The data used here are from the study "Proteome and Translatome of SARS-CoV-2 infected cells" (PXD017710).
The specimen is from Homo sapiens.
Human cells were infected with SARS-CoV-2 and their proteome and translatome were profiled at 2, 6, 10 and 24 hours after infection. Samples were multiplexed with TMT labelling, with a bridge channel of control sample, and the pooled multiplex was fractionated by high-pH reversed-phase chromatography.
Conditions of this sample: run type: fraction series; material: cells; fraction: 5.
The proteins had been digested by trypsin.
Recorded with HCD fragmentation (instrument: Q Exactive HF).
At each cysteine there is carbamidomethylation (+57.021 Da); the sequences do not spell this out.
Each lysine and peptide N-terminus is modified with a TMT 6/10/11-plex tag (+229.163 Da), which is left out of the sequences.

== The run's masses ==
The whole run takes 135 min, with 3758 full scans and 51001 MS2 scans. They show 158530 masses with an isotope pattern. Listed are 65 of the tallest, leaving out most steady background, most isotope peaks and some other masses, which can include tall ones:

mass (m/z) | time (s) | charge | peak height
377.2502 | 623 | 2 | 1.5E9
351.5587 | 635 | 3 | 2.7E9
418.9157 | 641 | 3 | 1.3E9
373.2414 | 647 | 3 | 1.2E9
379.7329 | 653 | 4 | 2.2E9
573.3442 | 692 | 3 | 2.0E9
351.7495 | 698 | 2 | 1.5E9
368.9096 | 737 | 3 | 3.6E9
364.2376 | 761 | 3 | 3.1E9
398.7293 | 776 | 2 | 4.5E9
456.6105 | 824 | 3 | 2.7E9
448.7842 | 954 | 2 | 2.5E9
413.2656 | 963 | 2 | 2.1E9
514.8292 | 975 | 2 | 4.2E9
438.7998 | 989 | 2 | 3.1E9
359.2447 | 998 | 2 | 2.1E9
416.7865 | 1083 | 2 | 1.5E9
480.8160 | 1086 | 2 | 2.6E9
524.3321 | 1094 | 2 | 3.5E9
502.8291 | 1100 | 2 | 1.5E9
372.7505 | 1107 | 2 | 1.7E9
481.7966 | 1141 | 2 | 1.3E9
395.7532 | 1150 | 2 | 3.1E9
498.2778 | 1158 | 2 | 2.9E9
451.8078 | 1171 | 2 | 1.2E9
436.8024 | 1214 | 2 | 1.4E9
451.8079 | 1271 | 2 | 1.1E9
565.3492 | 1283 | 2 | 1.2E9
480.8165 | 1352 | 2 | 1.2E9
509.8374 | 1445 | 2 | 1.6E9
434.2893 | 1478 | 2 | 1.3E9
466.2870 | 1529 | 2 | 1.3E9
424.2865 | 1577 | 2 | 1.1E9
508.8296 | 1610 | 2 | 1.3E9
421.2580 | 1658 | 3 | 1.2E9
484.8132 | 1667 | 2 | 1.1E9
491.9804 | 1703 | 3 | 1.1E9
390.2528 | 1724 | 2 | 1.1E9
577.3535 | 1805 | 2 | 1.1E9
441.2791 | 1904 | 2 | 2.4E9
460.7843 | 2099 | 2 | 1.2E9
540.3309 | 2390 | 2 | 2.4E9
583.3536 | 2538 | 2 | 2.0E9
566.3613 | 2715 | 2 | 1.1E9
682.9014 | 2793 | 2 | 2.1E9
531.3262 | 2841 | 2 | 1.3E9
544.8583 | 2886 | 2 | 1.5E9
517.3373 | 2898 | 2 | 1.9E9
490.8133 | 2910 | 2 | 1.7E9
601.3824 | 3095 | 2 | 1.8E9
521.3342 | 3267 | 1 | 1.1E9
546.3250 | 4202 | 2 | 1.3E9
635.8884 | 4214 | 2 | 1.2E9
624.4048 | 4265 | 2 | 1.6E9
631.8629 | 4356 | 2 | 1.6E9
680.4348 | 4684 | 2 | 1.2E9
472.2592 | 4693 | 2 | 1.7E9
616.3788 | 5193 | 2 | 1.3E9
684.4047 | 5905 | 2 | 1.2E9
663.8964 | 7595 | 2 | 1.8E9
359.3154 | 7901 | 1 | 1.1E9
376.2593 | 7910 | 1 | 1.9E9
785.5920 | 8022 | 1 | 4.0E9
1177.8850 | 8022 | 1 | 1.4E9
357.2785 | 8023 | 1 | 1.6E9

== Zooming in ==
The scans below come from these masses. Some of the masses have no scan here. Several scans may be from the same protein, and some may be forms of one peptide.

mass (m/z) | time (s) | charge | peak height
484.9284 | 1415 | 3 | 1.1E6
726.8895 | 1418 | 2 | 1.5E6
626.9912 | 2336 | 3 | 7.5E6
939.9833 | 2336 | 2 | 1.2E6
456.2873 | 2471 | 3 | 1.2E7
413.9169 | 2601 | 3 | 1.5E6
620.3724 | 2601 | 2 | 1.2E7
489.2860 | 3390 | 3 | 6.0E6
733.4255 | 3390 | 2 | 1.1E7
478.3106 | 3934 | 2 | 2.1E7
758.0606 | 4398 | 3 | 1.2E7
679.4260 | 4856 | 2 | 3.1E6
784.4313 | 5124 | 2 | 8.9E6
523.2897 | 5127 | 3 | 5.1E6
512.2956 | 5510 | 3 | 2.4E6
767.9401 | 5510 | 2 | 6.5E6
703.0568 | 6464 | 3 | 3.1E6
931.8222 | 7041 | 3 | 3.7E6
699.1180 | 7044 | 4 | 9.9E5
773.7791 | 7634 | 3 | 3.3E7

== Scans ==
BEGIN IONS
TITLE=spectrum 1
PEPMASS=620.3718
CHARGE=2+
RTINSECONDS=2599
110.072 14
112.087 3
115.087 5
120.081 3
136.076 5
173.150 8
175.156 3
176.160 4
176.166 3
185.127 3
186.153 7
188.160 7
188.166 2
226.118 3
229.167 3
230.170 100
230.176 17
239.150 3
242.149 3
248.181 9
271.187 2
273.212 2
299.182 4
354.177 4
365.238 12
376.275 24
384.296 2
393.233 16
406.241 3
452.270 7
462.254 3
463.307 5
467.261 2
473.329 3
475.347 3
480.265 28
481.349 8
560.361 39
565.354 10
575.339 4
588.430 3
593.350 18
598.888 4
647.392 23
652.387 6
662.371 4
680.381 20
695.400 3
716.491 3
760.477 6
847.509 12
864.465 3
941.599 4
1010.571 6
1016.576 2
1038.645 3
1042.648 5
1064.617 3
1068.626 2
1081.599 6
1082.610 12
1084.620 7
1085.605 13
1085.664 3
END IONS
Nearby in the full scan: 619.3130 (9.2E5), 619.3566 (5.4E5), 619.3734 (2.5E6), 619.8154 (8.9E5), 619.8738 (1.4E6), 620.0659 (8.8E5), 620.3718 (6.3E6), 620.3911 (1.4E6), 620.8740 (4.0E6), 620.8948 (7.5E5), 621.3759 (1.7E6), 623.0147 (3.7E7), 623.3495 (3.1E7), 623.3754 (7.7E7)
Peptide candidates:
* YSLSPSK, probability 99%
From: E3 SUMO-protein ligase RanBP2 (RANBP2, P49792) (or a close relative)
What each peak is:
* 136.08 = Imm-Y
* 230.17 = tag ion
* 365.24 = a1
* 376.28 = y1
* 393.23 = b1
* 452.27 = a2
* 462.25 = b2-H2O
* 463.31 = y2
* 480.27 = b2
* 560.36 = y3
* 565.35 = a3
* 575.34 = b3-H2O
* 593.35 = b3
* 647.39 = y4
* 652.39 = a4
* 662.37 = b4-H2O
* 680.38 = b4
* 760.48 = y5
* 847.51 = y6
* 864.47 = b6

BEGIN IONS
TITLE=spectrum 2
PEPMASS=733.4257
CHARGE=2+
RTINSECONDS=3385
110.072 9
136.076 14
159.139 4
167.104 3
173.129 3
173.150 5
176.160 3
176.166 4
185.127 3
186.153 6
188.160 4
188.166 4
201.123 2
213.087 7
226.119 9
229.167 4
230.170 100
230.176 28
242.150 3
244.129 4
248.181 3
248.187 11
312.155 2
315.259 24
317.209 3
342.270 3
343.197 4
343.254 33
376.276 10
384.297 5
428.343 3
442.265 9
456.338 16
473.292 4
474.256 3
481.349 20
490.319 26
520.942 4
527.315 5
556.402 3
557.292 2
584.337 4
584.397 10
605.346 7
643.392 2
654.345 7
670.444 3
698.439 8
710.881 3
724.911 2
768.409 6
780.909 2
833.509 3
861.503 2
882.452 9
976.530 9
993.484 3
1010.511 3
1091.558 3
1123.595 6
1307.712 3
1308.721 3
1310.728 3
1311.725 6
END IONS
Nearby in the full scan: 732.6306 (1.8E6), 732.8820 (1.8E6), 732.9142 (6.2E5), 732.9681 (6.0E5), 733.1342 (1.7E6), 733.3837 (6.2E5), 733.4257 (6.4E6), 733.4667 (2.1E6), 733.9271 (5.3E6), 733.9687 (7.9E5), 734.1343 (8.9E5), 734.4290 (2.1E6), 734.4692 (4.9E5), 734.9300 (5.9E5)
Peptide candidates:
* ILQNYDNK, probability 99%
From: E3 SUMO-protein ligase RanBP2 (RANBP2, P49792) (or a close relative)
What each peak is:
* 136.08 = Imm-Y
* 230.17 = tag ion
* 315.26 = a1
* 343.25 = b1
* 376.28 = y1
* 428.34 = a2
* 456.34 = b2
* 473.29 = y2-NH3
* 490.32 = y2
* 556.40 = a3
* 584.40 = b3
* 605.35 = y3
* 670.44 = a4
* 698.44 = b4
* 724.91 = p-NH3²⁺
* 768.41 = y4
* 833.51 = a5
* 861.50 = b5
* 882.45 = y5
* 976.53 = b6
* 993.48 = y6-NH3
* 1010.51 = y6
* 1123.60 = y7

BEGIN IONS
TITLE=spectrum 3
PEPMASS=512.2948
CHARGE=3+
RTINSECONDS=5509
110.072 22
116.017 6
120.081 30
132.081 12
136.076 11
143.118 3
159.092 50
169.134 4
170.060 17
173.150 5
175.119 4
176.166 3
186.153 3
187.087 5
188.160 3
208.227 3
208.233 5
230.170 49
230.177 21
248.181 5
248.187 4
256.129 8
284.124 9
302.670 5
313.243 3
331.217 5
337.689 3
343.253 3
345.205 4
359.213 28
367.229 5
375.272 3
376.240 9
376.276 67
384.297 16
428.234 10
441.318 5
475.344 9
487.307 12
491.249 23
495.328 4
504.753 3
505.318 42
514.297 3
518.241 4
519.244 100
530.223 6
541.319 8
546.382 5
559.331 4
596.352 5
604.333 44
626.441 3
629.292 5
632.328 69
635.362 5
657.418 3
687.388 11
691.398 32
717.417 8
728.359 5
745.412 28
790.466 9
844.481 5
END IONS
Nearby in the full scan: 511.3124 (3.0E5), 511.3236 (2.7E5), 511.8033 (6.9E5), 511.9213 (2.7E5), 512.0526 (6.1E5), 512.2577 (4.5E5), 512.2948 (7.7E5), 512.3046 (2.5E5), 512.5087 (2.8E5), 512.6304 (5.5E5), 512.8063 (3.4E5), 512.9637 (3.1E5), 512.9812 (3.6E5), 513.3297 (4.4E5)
Peptide candidates:
* ECIIVWEK, probability 99%
From: E3 SUMO-protein ligase RanBP2 (RANBP2, P49792)
What each peak is:
* 159.09 = Imm-W
* 230.17 = tag ion
* 331.22 = a1
* 337.69 = y3-NH3²⁺
* 359.21 = b1
* 376.28 = y1
* 487.31 = y2-H2O
* 491.25 = a2
* 505.32 = y2
* 519.24 = b2
* 604.33 = a3
* 632.33 = b3
* 691.40 = y3
* 717.42 = a4
* 745.41 = b4
* 790.47 = y4
* 844.48 = b5

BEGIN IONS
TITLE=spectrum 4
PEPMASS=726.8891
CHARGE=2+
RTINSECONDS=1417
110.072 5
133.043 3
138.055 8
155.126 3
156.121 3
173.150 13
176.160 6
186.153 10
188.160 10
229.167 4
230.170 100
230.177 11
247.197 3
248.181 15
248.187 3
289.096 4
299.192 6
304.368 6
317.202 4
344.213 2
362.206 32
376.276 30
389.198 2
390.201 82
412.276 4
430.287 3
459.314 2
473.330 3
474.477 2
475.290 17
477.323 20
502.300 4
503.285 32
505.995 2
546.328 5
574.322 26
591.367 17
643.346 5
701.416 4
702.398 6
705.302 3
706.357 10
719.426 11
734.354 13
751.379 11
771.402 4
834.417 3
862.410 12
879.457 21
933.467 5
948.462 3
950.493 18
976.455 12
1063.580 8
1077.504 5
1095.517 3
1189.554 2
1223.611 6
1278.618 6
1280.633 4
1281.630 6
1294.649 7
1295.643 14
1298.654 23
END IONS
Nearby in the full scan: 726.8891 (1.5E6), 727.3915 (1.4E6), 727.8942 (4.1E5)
Peptide candidates:
* CIACQNTK, probability 99%
From: E3 SUMO-protein ligase RanBP2 (RANBP2, P49792)
What each peak is:
* 133.04 = Imm-C(cam)
* 230.17 = tag ion
* 289.10 = CQ internal
* 362.21 = a1
* 376.28 = y1
* 390.20 = b1
* 459.31 = y2-H2O
* 475.29 = a2
* 477.32 = y2
* 503.29 = b2
* 546.33 = a3
* 574.32 = b3
* 591.37 = y3
* 701.42 = y4-H2O
* 702.40 = y4-NH3
* 706.36 = a4
* 719.43 = y4
* 734.35 = b4
* 834.42 = a5
* 862.41 = b5
* 879.46 = y5
* 933.47 = y6-NH3
* 948.46 = a6
* 950.49 = y6
* 976.46 = b6
* 1063.58 = y7
* 1077.50 = b7

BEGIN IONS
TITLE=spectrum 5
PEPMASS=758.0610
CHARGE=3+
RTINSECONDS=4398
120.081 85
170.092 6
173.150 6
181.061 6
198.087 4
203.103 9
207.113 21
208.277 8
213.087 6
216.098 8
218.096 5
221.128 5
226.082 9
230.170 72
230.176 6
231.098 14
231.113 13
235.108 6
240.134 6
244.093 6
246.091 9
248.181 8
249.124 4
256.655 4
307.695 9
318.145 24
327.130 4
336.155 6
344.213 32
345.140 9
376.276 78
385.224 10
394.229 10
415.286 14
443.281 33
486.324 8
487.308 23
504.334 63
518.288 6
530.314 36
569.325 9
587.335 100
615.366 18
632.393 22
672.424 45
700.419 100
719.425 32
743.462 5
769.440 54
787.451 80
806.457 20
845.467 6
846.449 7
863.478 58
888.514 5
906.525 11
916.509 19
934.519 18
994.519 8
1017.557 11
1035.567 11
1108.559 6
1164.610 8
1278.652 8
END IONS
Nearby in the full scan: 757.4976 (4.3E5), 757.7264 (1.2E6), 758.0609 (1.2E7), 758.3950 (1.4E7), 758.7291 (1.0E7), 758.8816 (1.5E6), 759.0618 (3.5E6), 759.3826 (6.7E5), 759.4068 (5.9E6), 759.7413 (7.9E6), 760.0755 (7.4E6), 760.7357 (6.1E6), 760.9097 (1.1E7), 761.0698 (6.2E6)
Peptide candidates:
* NVSGISFTENMGSSQQK, probability 99%
From: E3 SUMO-protein ligase RanBP2 (RANBP2, P49792)
What each peak is:
* 120.08 = Imm-F
* 198.09 = SQ-H2O internal
* 203.10 = TE-CO internal
* 207.11 = SF-CO internal
* 213.09 = TE-H2O internal
* 216.10 = SQ internal
* 218.10 = NM-CO internal
* 221.13 = FT-CO internal
* 226.08 = EN-H2O internal
* 230.17 = tag ion
* 231.10 = TE internal
* 231.11 = FT-H2O internal
* 235.11 = SF internal
* 244.09 = EN internal
* 246.09 = NM internal
* 249.12 = FT internal
* 318.15 = SFT-H2O internal
* 327.13 = TEN-H2O internal
* 336.16 = SFT internal
* 344.21 = b1
* 345.14 = TEN internal
* 376.28 = y1
* 415.29 = a2
* 443.28 = b2
* 486.32 = y2-H2O
* 487.31 = y2-NH3
* 504.33 = y2
* 530.31 = b3
* 569.33 = b4-H2O
* 587.34 = b4
* 615.37 = y3-NH3
* 632.39 = y3
* 672.42 = a5
* 700.42 = b5
* 719.43 = y4
* 769.44 = b6-H2O
* 787.45 = b6
* 806.46 = y5
* 845.47 = y6-H2O
* 846.45 = y6-NH3
* 863.48 = y6
* 906.53 = a7
* 916.51 = b7-H2O
* 934.52 = b7
* 994.52 = y7
* 1017.56 = b8-H2O
* 1035.57 = b8
* 1108.56 = y8
* 1164.61 = b9
* 1278.65 = b10

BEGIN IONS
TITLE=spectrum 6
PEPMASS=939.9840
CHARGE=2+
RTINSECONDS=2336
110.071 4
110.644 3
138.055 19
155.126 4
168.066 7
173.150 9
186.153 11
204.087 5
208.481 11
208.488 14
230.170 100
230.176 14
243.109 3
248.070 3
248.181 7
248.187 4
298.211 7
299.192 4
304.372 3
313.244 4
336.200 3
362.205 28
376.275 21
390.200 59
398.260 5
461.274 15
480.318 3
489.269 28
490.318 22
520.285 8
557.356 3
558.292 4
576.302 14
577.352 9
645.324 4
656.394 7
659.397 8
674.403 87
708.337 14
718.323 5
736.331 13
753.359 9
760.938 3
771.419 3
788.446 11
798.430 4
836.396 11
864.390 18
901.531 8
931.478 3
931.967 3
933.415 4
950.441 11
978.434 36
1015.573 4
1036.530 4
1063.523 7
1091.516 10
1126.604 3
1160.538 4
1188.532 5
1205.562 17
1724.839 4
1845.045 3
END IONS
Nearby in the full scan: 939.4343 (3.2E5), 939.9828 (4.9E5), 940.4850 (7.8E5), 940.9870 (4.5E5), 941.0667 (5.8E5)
Peptide candidates:
* CVSCQNLNPSNK, probability 99%
From: E3 SUMO-protein ligase RanBP2 (RANBP2, P49792)
What each peak is:
* 230.17 = tag ion
* 243.11 = QN internal
* 248.07 = SC internal
* 362.21 = a1
* 376.28 = y1
* 390.20 = b1
* 461.27 = a2
* 489.27 = b2
* 490.32 = y2
* 558.29 = b3-H2O
* 576.30 = b3
* 577.35 = y3
* 656.39 = y4-H2O
* 674.40 = y4
* 708.34 = a4
* 718.32 = b4-H2O
* 736.33 = b4
* 771.42 = y5-NH3
* 788.45 = y5
* 836.40 = a5
* 864.39 = b5
* 901.53 = y6
* 950.44 = a6
* 978.43 = b6
* 1015.57 = y7
* 1063.52 = a7
* 1091.52 = b7
* 1126.60 = y8-NH3
* 1188.53 = b8-NH3
* 1205.56 = b8

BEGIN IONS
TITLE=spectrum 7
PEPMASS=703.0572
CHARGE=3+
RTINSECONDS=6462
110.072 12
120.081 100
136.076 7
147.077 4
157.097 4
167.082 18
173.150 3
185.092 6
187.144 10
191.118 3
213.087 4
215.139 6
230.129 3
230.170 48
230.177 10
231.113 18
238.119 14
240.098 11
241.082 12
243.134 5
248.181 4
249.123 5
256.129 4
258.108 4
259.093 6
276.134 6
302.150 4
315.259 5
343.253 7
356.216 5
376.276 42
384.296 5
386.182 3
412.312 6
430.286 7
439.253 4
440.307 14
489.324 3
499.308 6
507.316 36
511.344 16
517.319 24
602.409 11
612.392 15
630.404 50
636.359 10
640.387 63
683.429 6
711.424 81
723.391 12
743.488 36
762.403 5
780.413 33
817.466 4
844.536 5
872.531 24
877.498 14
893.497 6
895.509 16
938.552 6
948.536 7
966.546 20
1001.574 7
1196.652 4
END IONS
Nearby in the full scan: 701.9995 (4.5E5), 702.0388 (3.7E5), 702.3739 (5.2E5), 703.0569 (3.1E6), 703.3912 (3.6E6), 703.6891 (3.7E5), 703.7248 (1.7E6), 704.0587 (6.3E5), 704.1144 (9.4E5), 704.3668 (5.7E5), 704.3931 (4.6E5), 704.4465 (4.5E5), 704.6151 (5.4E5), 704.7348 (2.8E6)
Peptide candidates:
* PIAEAPSAFTLGSEMK, probability 99%
From: E3 SUMO-protein ligase RanBP2 (RANBP2, P49792)
What each peak is:
* 120.08 = Imm-F
* 157.10 = PS-CO internal
* 167.08 = PS-H2O internal
* 185.09 = PS internal
* 187.14 = TL-CO internal
* 215.14 = TL internal
* 230.17 = tag ion
* 231.11 = FT-H2O internal
* 238.12 = APS-H2O internal
* 249.12 = FT internal
* 256.13 = APS internal
* 376.28 = y1
* 412.31 = a2
* 440.31 = b2
* 507.32 = y2
* 511.34 = b3
* 612.39 = a4
* 636.36 = y3
* 640.39 = b4
* 683.43 = a5
* 711.42 = b5
* 723.39 = y4
* 762.40 = y5-H2O
* 780.41 = y5
* 877.50 = b7-H2O
* 893.50 = y6
* 895.51 = b7
* 938.55 = a8
* 948.54 = b8-H2O
* 966.55 = b8
* 1196.65 = b10-H2O

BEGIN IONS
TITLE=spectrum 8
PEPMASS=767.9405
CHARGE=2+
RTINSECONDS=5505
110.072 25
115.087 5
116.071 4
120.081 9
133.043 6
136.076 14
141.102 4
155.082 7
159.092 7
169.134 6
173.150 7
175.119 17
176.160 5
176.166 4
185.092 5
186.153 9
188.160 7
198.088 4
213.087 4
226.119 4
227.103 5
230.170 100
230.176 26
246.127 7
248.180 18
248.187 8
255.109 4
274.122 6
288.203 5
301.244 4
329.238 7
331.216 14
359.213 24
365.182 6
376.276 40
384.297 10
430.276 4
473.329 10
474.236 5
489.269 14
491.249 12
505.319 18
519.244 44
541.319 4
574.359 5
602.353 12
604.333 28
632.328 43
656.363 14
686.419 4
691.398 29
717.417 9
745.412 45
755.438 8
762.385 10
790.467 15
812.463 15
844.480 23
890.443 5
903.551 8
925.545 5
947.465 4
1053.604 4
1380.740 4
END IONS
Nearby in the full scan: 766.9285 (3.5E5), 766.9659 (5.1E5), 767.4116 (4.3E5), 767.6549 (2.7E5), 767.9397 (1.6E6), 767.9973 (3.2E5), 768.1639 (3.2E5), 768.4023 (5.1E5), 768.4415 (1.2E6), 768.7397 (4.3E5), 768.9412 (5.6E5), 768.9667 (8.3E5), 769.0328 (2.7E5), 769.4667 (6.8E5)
Same neutral mass as scan 3, at another charge and at about the same time. Shared peaks include scan 3's b2, b3, b4, b5, y1, y2, y3 and y4.
Peptide candidates:
* ECIIVWEK, probability 99%
From: E3 SUMO-protein ligase RanBP2 (RANBP2, P49792)
What each peak is:
* 133.04 = Imm-C(cam)
* 159.09 = Imm-W
* 230.17 = tag ion
* 246.13 = CI-CO internal
* 274.12 = CI internal
* 331.22 = a1
* 359.21 = b1
* 376.28 = y1
* 491.25 = a2
* 505.32 = y2
* 519.24 = b2
* 604.33 = a3
* 632.33 = b3
* 691.40 = y3
* 717.42 = a4
* 745.41 = b4
* 790.47 = y4
* 844.48 = b5
* 903.55 = y5

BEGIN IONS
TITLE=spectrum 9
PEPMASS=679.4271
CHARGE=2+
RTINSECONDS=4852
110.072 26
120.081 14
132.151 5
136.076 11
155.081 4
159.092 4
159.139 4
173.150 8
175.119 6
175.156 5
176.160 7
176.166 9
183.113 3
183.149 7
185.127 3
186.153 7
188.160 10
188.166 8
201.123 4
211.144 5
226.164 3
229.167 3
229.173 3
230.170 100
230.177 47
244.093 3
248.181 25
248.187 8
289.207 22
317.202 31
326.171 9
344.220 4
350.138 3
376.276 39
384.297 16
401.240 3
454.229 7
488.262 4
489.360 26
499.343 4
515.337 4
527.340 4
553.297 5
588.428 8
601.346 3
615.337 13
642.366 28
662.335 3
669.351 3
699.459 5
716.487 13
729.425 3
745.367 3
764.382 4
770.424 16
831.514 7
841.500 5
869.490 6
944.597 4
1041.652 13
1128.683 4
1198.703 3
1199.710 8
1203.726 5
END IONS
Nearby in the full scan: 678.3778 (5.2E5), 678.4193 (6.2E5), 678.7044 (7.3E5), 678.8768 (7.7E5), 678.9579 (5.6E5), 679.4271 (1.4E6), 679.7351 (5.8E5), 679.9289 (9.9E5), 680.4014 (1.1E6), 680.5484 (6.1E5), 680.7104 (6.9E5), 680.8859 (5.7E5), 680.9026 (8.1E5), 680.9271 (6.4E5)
Peptide candidates:
* SPLDQVLK, probability 99%
From: PX domain-containing protein 1 (PXDC1, Q5TGL8)
What each peak is:
* 230.17 = tag ion
* 289.21 = a1
* 317.20 = b1
* 326.17 = PLD internal
* 376.28 = y1
* 454.23 = PLDQ internal
* 489.36 = y2
* 499.34 = a3
* 527.34 = b3
* 553.30 = PLDQV internal
* 588.43 = y3
* 642.37 = b4
* 699.46 = y4-NH3
* 716.49 = y4
* 770.42 = b5
* 831.51 = y5
* 841.50 = a6
* 869.49 = b6
* 944.60 = y6
* 1041.65 = y7

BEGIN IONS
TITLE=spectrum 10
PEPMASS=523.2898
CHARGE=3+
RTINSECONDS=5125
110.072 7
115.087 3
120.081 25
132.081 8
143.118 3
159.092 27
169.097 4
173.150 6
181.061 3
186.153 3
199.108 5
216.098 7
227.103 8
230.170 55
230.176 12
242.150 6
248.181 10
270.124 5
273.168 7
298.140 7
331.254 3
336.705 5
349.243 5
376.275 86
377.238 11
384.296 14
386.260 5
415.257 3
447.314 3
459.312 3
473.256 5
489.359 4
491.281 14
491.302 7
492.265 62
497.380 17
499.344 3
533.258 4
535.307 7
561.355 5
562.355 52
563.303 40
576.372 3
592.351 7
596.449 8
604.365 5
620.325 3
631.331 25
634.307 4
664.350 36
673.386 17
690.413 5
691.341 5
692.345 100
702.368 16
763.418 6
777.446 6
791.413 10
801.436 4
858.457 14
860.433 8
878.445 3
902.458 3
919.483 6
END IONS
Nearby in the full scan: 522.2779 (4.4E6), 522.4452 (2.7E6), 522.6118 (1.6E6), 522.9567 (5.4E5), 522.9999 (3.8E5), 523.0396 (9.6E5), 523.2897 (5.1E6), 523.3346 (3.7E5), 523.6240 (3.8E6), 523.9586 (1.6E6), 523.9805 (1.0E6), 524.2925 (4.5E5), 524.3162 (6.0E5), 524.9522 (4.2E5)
Peptide candidates:
* FDAEVSQWK, probability 99%
From: E3 SUMO-protein ligase RanBP2 (RANBP2, P49792) (or a close relative)
What each peak is:
* 120.08 = Imm-F
* 159.09 = Imm-W
* 216.10 = SQ internal
* 230.17 = tag ion
* 273.17 = y2-NH3²⁺
* 349.24 = a1
* 376.28 = y1
* 377.24 = b1
* 492.27 = b2
* 535.31 = a3
* 562.36 = y2
* 563.30 = b3
* 664.35 = a4
* 673.39 = y3-NH3
* 690.41 = y3
* 692.35 = b4
* 763.42 = a5
* 777.45 = y4
* 791.41 = b5
* 860.43 = b6-H2O
* 878.45 = b6

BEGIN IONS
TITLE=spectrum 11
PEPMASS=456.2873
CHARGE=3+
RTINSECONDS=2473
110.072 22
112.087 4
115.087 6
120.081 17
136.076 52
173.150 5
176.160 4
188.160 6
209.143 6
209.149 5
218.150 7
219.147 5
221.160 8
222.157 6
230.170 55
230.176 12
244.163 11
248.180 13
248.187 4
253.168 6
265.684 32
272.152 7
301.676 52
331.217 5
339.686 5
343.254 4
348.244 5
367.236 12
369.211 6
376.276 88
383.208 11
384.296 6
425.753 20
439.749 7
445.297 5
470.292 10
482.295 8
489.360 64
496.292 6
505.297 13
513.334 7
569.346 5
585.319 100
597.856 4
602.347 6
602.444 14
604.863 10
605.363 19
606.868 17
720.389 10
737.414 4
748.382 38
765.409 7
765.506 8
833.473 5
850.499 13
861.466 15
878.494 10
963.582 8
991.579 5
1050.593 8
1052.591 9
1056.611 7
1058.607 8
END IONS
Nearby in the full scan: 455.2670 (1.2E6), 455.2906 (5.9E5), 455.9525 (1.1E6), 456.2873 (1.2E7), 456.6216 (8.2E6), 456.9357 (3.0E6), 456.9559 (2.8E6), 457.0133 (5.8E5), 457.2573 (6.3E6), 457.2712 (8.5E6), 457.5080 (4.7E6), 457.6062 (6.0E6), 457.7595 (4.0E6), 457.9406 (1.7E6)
Peptide candidates:
* TRDYLIK, probability 99%
From: E3 SUMO-protein ligase RanBP2 (RANBP2, P49792) (or a close relative)
What each peak is:
* 112.09 = Imm-R-NH3
* 136.08 = Imm-Y
* 230.17 = tag ion
* 244.16 = b2²⁺
* 301.68 = b3²⁺
* 331.22 = b1
* 376.28 = y1
* 383.21 = b4²⁺
* 439.75 = b5²⁺
* 470.29 = b2-NH3
* 489.36 = y2
* 496.29 = b6²⁺
* 585.32 = b3-NH3
* 602.35 = b3
* 602.44 = y3
* 737.41 = a4
* 748.38 = b4-NH3
* 765.41 = b4
* 765.51 = y4
* 850.50 = a5
* 861.47 = b5-NH3
* 878.49 = b5
* 963.58 = a6
* 991.58 = b6

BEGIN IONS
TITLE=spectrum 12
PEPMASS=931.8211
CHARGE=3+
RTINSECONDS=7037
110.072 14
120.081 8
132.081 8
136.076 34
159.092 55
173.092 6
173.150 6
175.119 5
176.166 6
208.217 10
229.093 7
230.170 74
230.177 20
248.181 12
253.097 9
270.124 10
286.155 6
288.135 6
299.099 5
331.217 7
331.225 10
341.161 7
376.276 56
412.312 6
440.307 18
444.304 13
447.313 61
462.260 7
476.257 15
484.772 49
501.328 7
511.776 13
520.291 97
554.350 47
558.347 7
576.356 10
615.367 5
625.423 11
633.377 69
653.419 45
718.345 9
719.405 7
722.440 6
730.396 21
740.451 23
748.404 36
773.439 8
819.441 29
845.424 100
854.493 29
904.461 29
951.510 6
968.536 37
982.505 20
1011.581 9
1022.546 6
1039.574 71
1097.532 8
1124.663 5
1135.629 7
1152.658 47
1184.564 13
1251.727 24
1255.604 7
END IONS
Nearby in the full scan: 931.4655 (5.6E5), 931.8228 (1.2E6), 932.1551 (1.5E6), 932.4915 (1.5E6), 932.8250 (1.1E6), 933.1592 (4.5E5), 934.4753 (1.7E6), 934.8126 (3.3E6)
Peptide candidates:
* PLNVSNNALVWTASDYADGEAK, probability 99%
From: E3 SUMO-protein ligase RanBP2 (RANBP2, P49792)
What each peak is:
* 136.08 = Imm-Y
* 159.09 = Imm-W
* 173.09 = TA internal
* 229.09 = NN internal
* 230.17 = tag ion
* 270.12 = WT-H2O internal
* 286.16 = VW internal
* 288.14 = WT internal
* 376.28 = y1
* 412.31 = a2
* 440.31 = b2
* 447.31 = y2
* 554.35 = b3
* 558.35 = y3-H2O
* 576.36 = y3
* 615.37 = y4-H2O
* 625.42 = a4
* 633.38 = y4
* 653.42 = b4
* 722.44 = b5-H2O
* 730.40 = y5-H2O
* 740.45 = b5
* 748.40 = y5
* 819.44 = y6
* 854.49 = b6
* 904.46 = y15-H2O²⁺
* 951.51 = b7-NH3
* 968.54 = b7
* 982.51 = y7
* 1011.58 = a8
* 1022.55 = b8-NH3
* 1039.57 = b8
* 1097.53 = y8
* 1124.66 = a9
* 1135.63 = b9-NH3
* 1152.66 = b9
* 1184.56 = y9
* 1251.73 = b10
* 1255.60 = y10

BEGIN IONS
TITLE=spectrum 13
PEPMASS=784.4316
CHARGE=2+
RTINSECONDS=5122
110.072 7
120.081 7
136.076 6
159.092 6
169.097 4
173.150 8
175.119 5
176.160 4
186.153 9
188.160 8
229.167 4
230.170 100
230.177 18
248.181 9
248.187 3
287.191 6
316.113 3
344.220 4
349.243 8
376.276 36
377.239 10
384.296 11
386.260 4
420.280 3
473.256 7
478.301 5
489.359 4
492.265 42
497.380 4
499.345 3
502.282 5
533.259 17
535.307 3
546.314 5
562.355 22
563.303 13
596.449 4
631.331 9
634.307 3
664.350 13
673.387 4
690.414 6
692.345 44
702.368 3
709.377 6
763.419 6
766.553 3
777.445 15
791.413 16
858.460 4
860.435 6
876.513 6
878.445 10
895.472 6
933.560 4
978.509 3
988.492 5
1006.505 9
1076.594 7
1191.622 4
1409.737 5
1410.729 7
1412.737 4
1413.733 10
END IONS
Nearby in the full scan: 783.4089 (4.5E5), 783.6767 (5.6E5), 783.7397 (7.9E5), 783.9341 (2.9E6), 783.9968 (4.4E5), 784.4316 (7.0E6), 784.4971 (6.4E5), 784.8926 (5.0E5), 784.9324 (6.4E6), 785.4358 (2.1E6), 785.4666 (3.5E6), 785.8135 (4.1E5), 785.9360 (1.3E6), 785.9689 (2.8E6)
Same neutral mass as scan 10, at another charge and at about the same time. The peaks in common include scan 10's b3, b4, b5, b6, y1, y2, y3 and y4.
Peptide candidates:
* FDAEVSQWK, probability 99%
From: E3 SUMO-protein ligase RanBP2 (RANBP2, P49792) (or a close relative)
What each peak is:
* 120.08 = Imm-F
* 159.09 = Imm-W
* 230.17 = tag ion
* 316.11 = DAE internal
* 349.24 = a1
* 376.28 = y1
* 377.24 = b1
* 492.27 = b2
* 535.31 = a3
* 562.36 = y2
* 563.30 = b3
* 664.35 = a4
* 673.39 = y3-NH3
* 690.41 = y3
* 692.35 = b4
* 763.42 = a5
* 777.45 = y4
* 791.41 = b5
* 860.44 = b6-H2O
* 876.51 = y5
* 878.45 = b6
* 978.51 = a7
* 988.49 = b7-H2O
* 1006.51 = b7
* 1076.59 = y7
* 1191.62 = y8

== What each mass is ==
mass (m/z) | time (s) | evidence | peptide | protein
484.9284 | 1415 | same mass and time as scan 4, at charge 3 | CIACQNTK | RANBP2
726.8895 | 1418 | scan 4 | CIACQNTK | RANBP2
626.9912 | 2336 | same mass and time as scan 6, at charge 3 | CVSCQNLNPSNK | RANBP2
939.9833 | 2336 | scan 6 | CVSCQNLNPSNK | RANBP2
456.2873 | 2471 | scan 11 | TRDYLIK | RANBP2 (or a close relative)
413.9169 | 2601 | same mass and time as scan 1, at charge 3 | YSLSPSK | RANBP2 (or a close relative)
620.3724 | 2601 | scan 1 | YSLSPSK | RANBP2 (or a close relative)
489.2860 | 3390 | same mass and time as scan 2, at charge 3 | ILQNYDNK | RANBP2 (or a close relative)
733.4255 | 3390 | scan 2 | ILQNYDNK | RANBP2 (or a close relative)
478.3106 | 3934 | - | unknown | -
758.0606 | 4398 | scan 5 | NVSGISFTENMGSSQQK | RANBP2
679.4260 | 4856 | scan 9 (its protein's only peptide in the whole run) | SPLDQVLK | PXDC1 (rests on one peptide)
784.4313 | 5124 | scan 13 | FDAEVSQWK | RANBP2 (or a close relative)
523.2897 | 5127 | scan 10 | FDAEVSQWK | RANBP2 (or a close relative)
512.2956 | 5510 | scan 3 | ECIIVWEK | RANBP2
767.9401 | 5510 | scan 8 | ECIIVWEK | RANBP2
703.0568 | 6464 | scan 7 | PIAEAPSAFTLGSEMK | RANBP2
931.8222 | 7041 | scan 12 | PLNVSNNALVWTASDYADGEAK | RANBP2
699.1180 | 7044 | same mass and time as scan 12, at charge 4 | PLNVSNNALVWTASDYADGEAK | RANBP2
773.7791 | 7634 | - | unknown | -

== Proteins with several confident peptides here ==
- Scans 1, 2, 3, 4, 5, 6, 7, 8, 10, 11, 12 and 13: 10 peptides of E3 SUMO-protein ligase RanBP2 (RANBP2, P49792). These scans cover residues 714-720, 785-791, 1105-1121, 1372-1383, 1435-1442, 1813-1828, 2045-2053, 2359-2366, 2709-2716 and 2995-3016 of its 3224 residues. 4 of the peptides could also come from a close relative.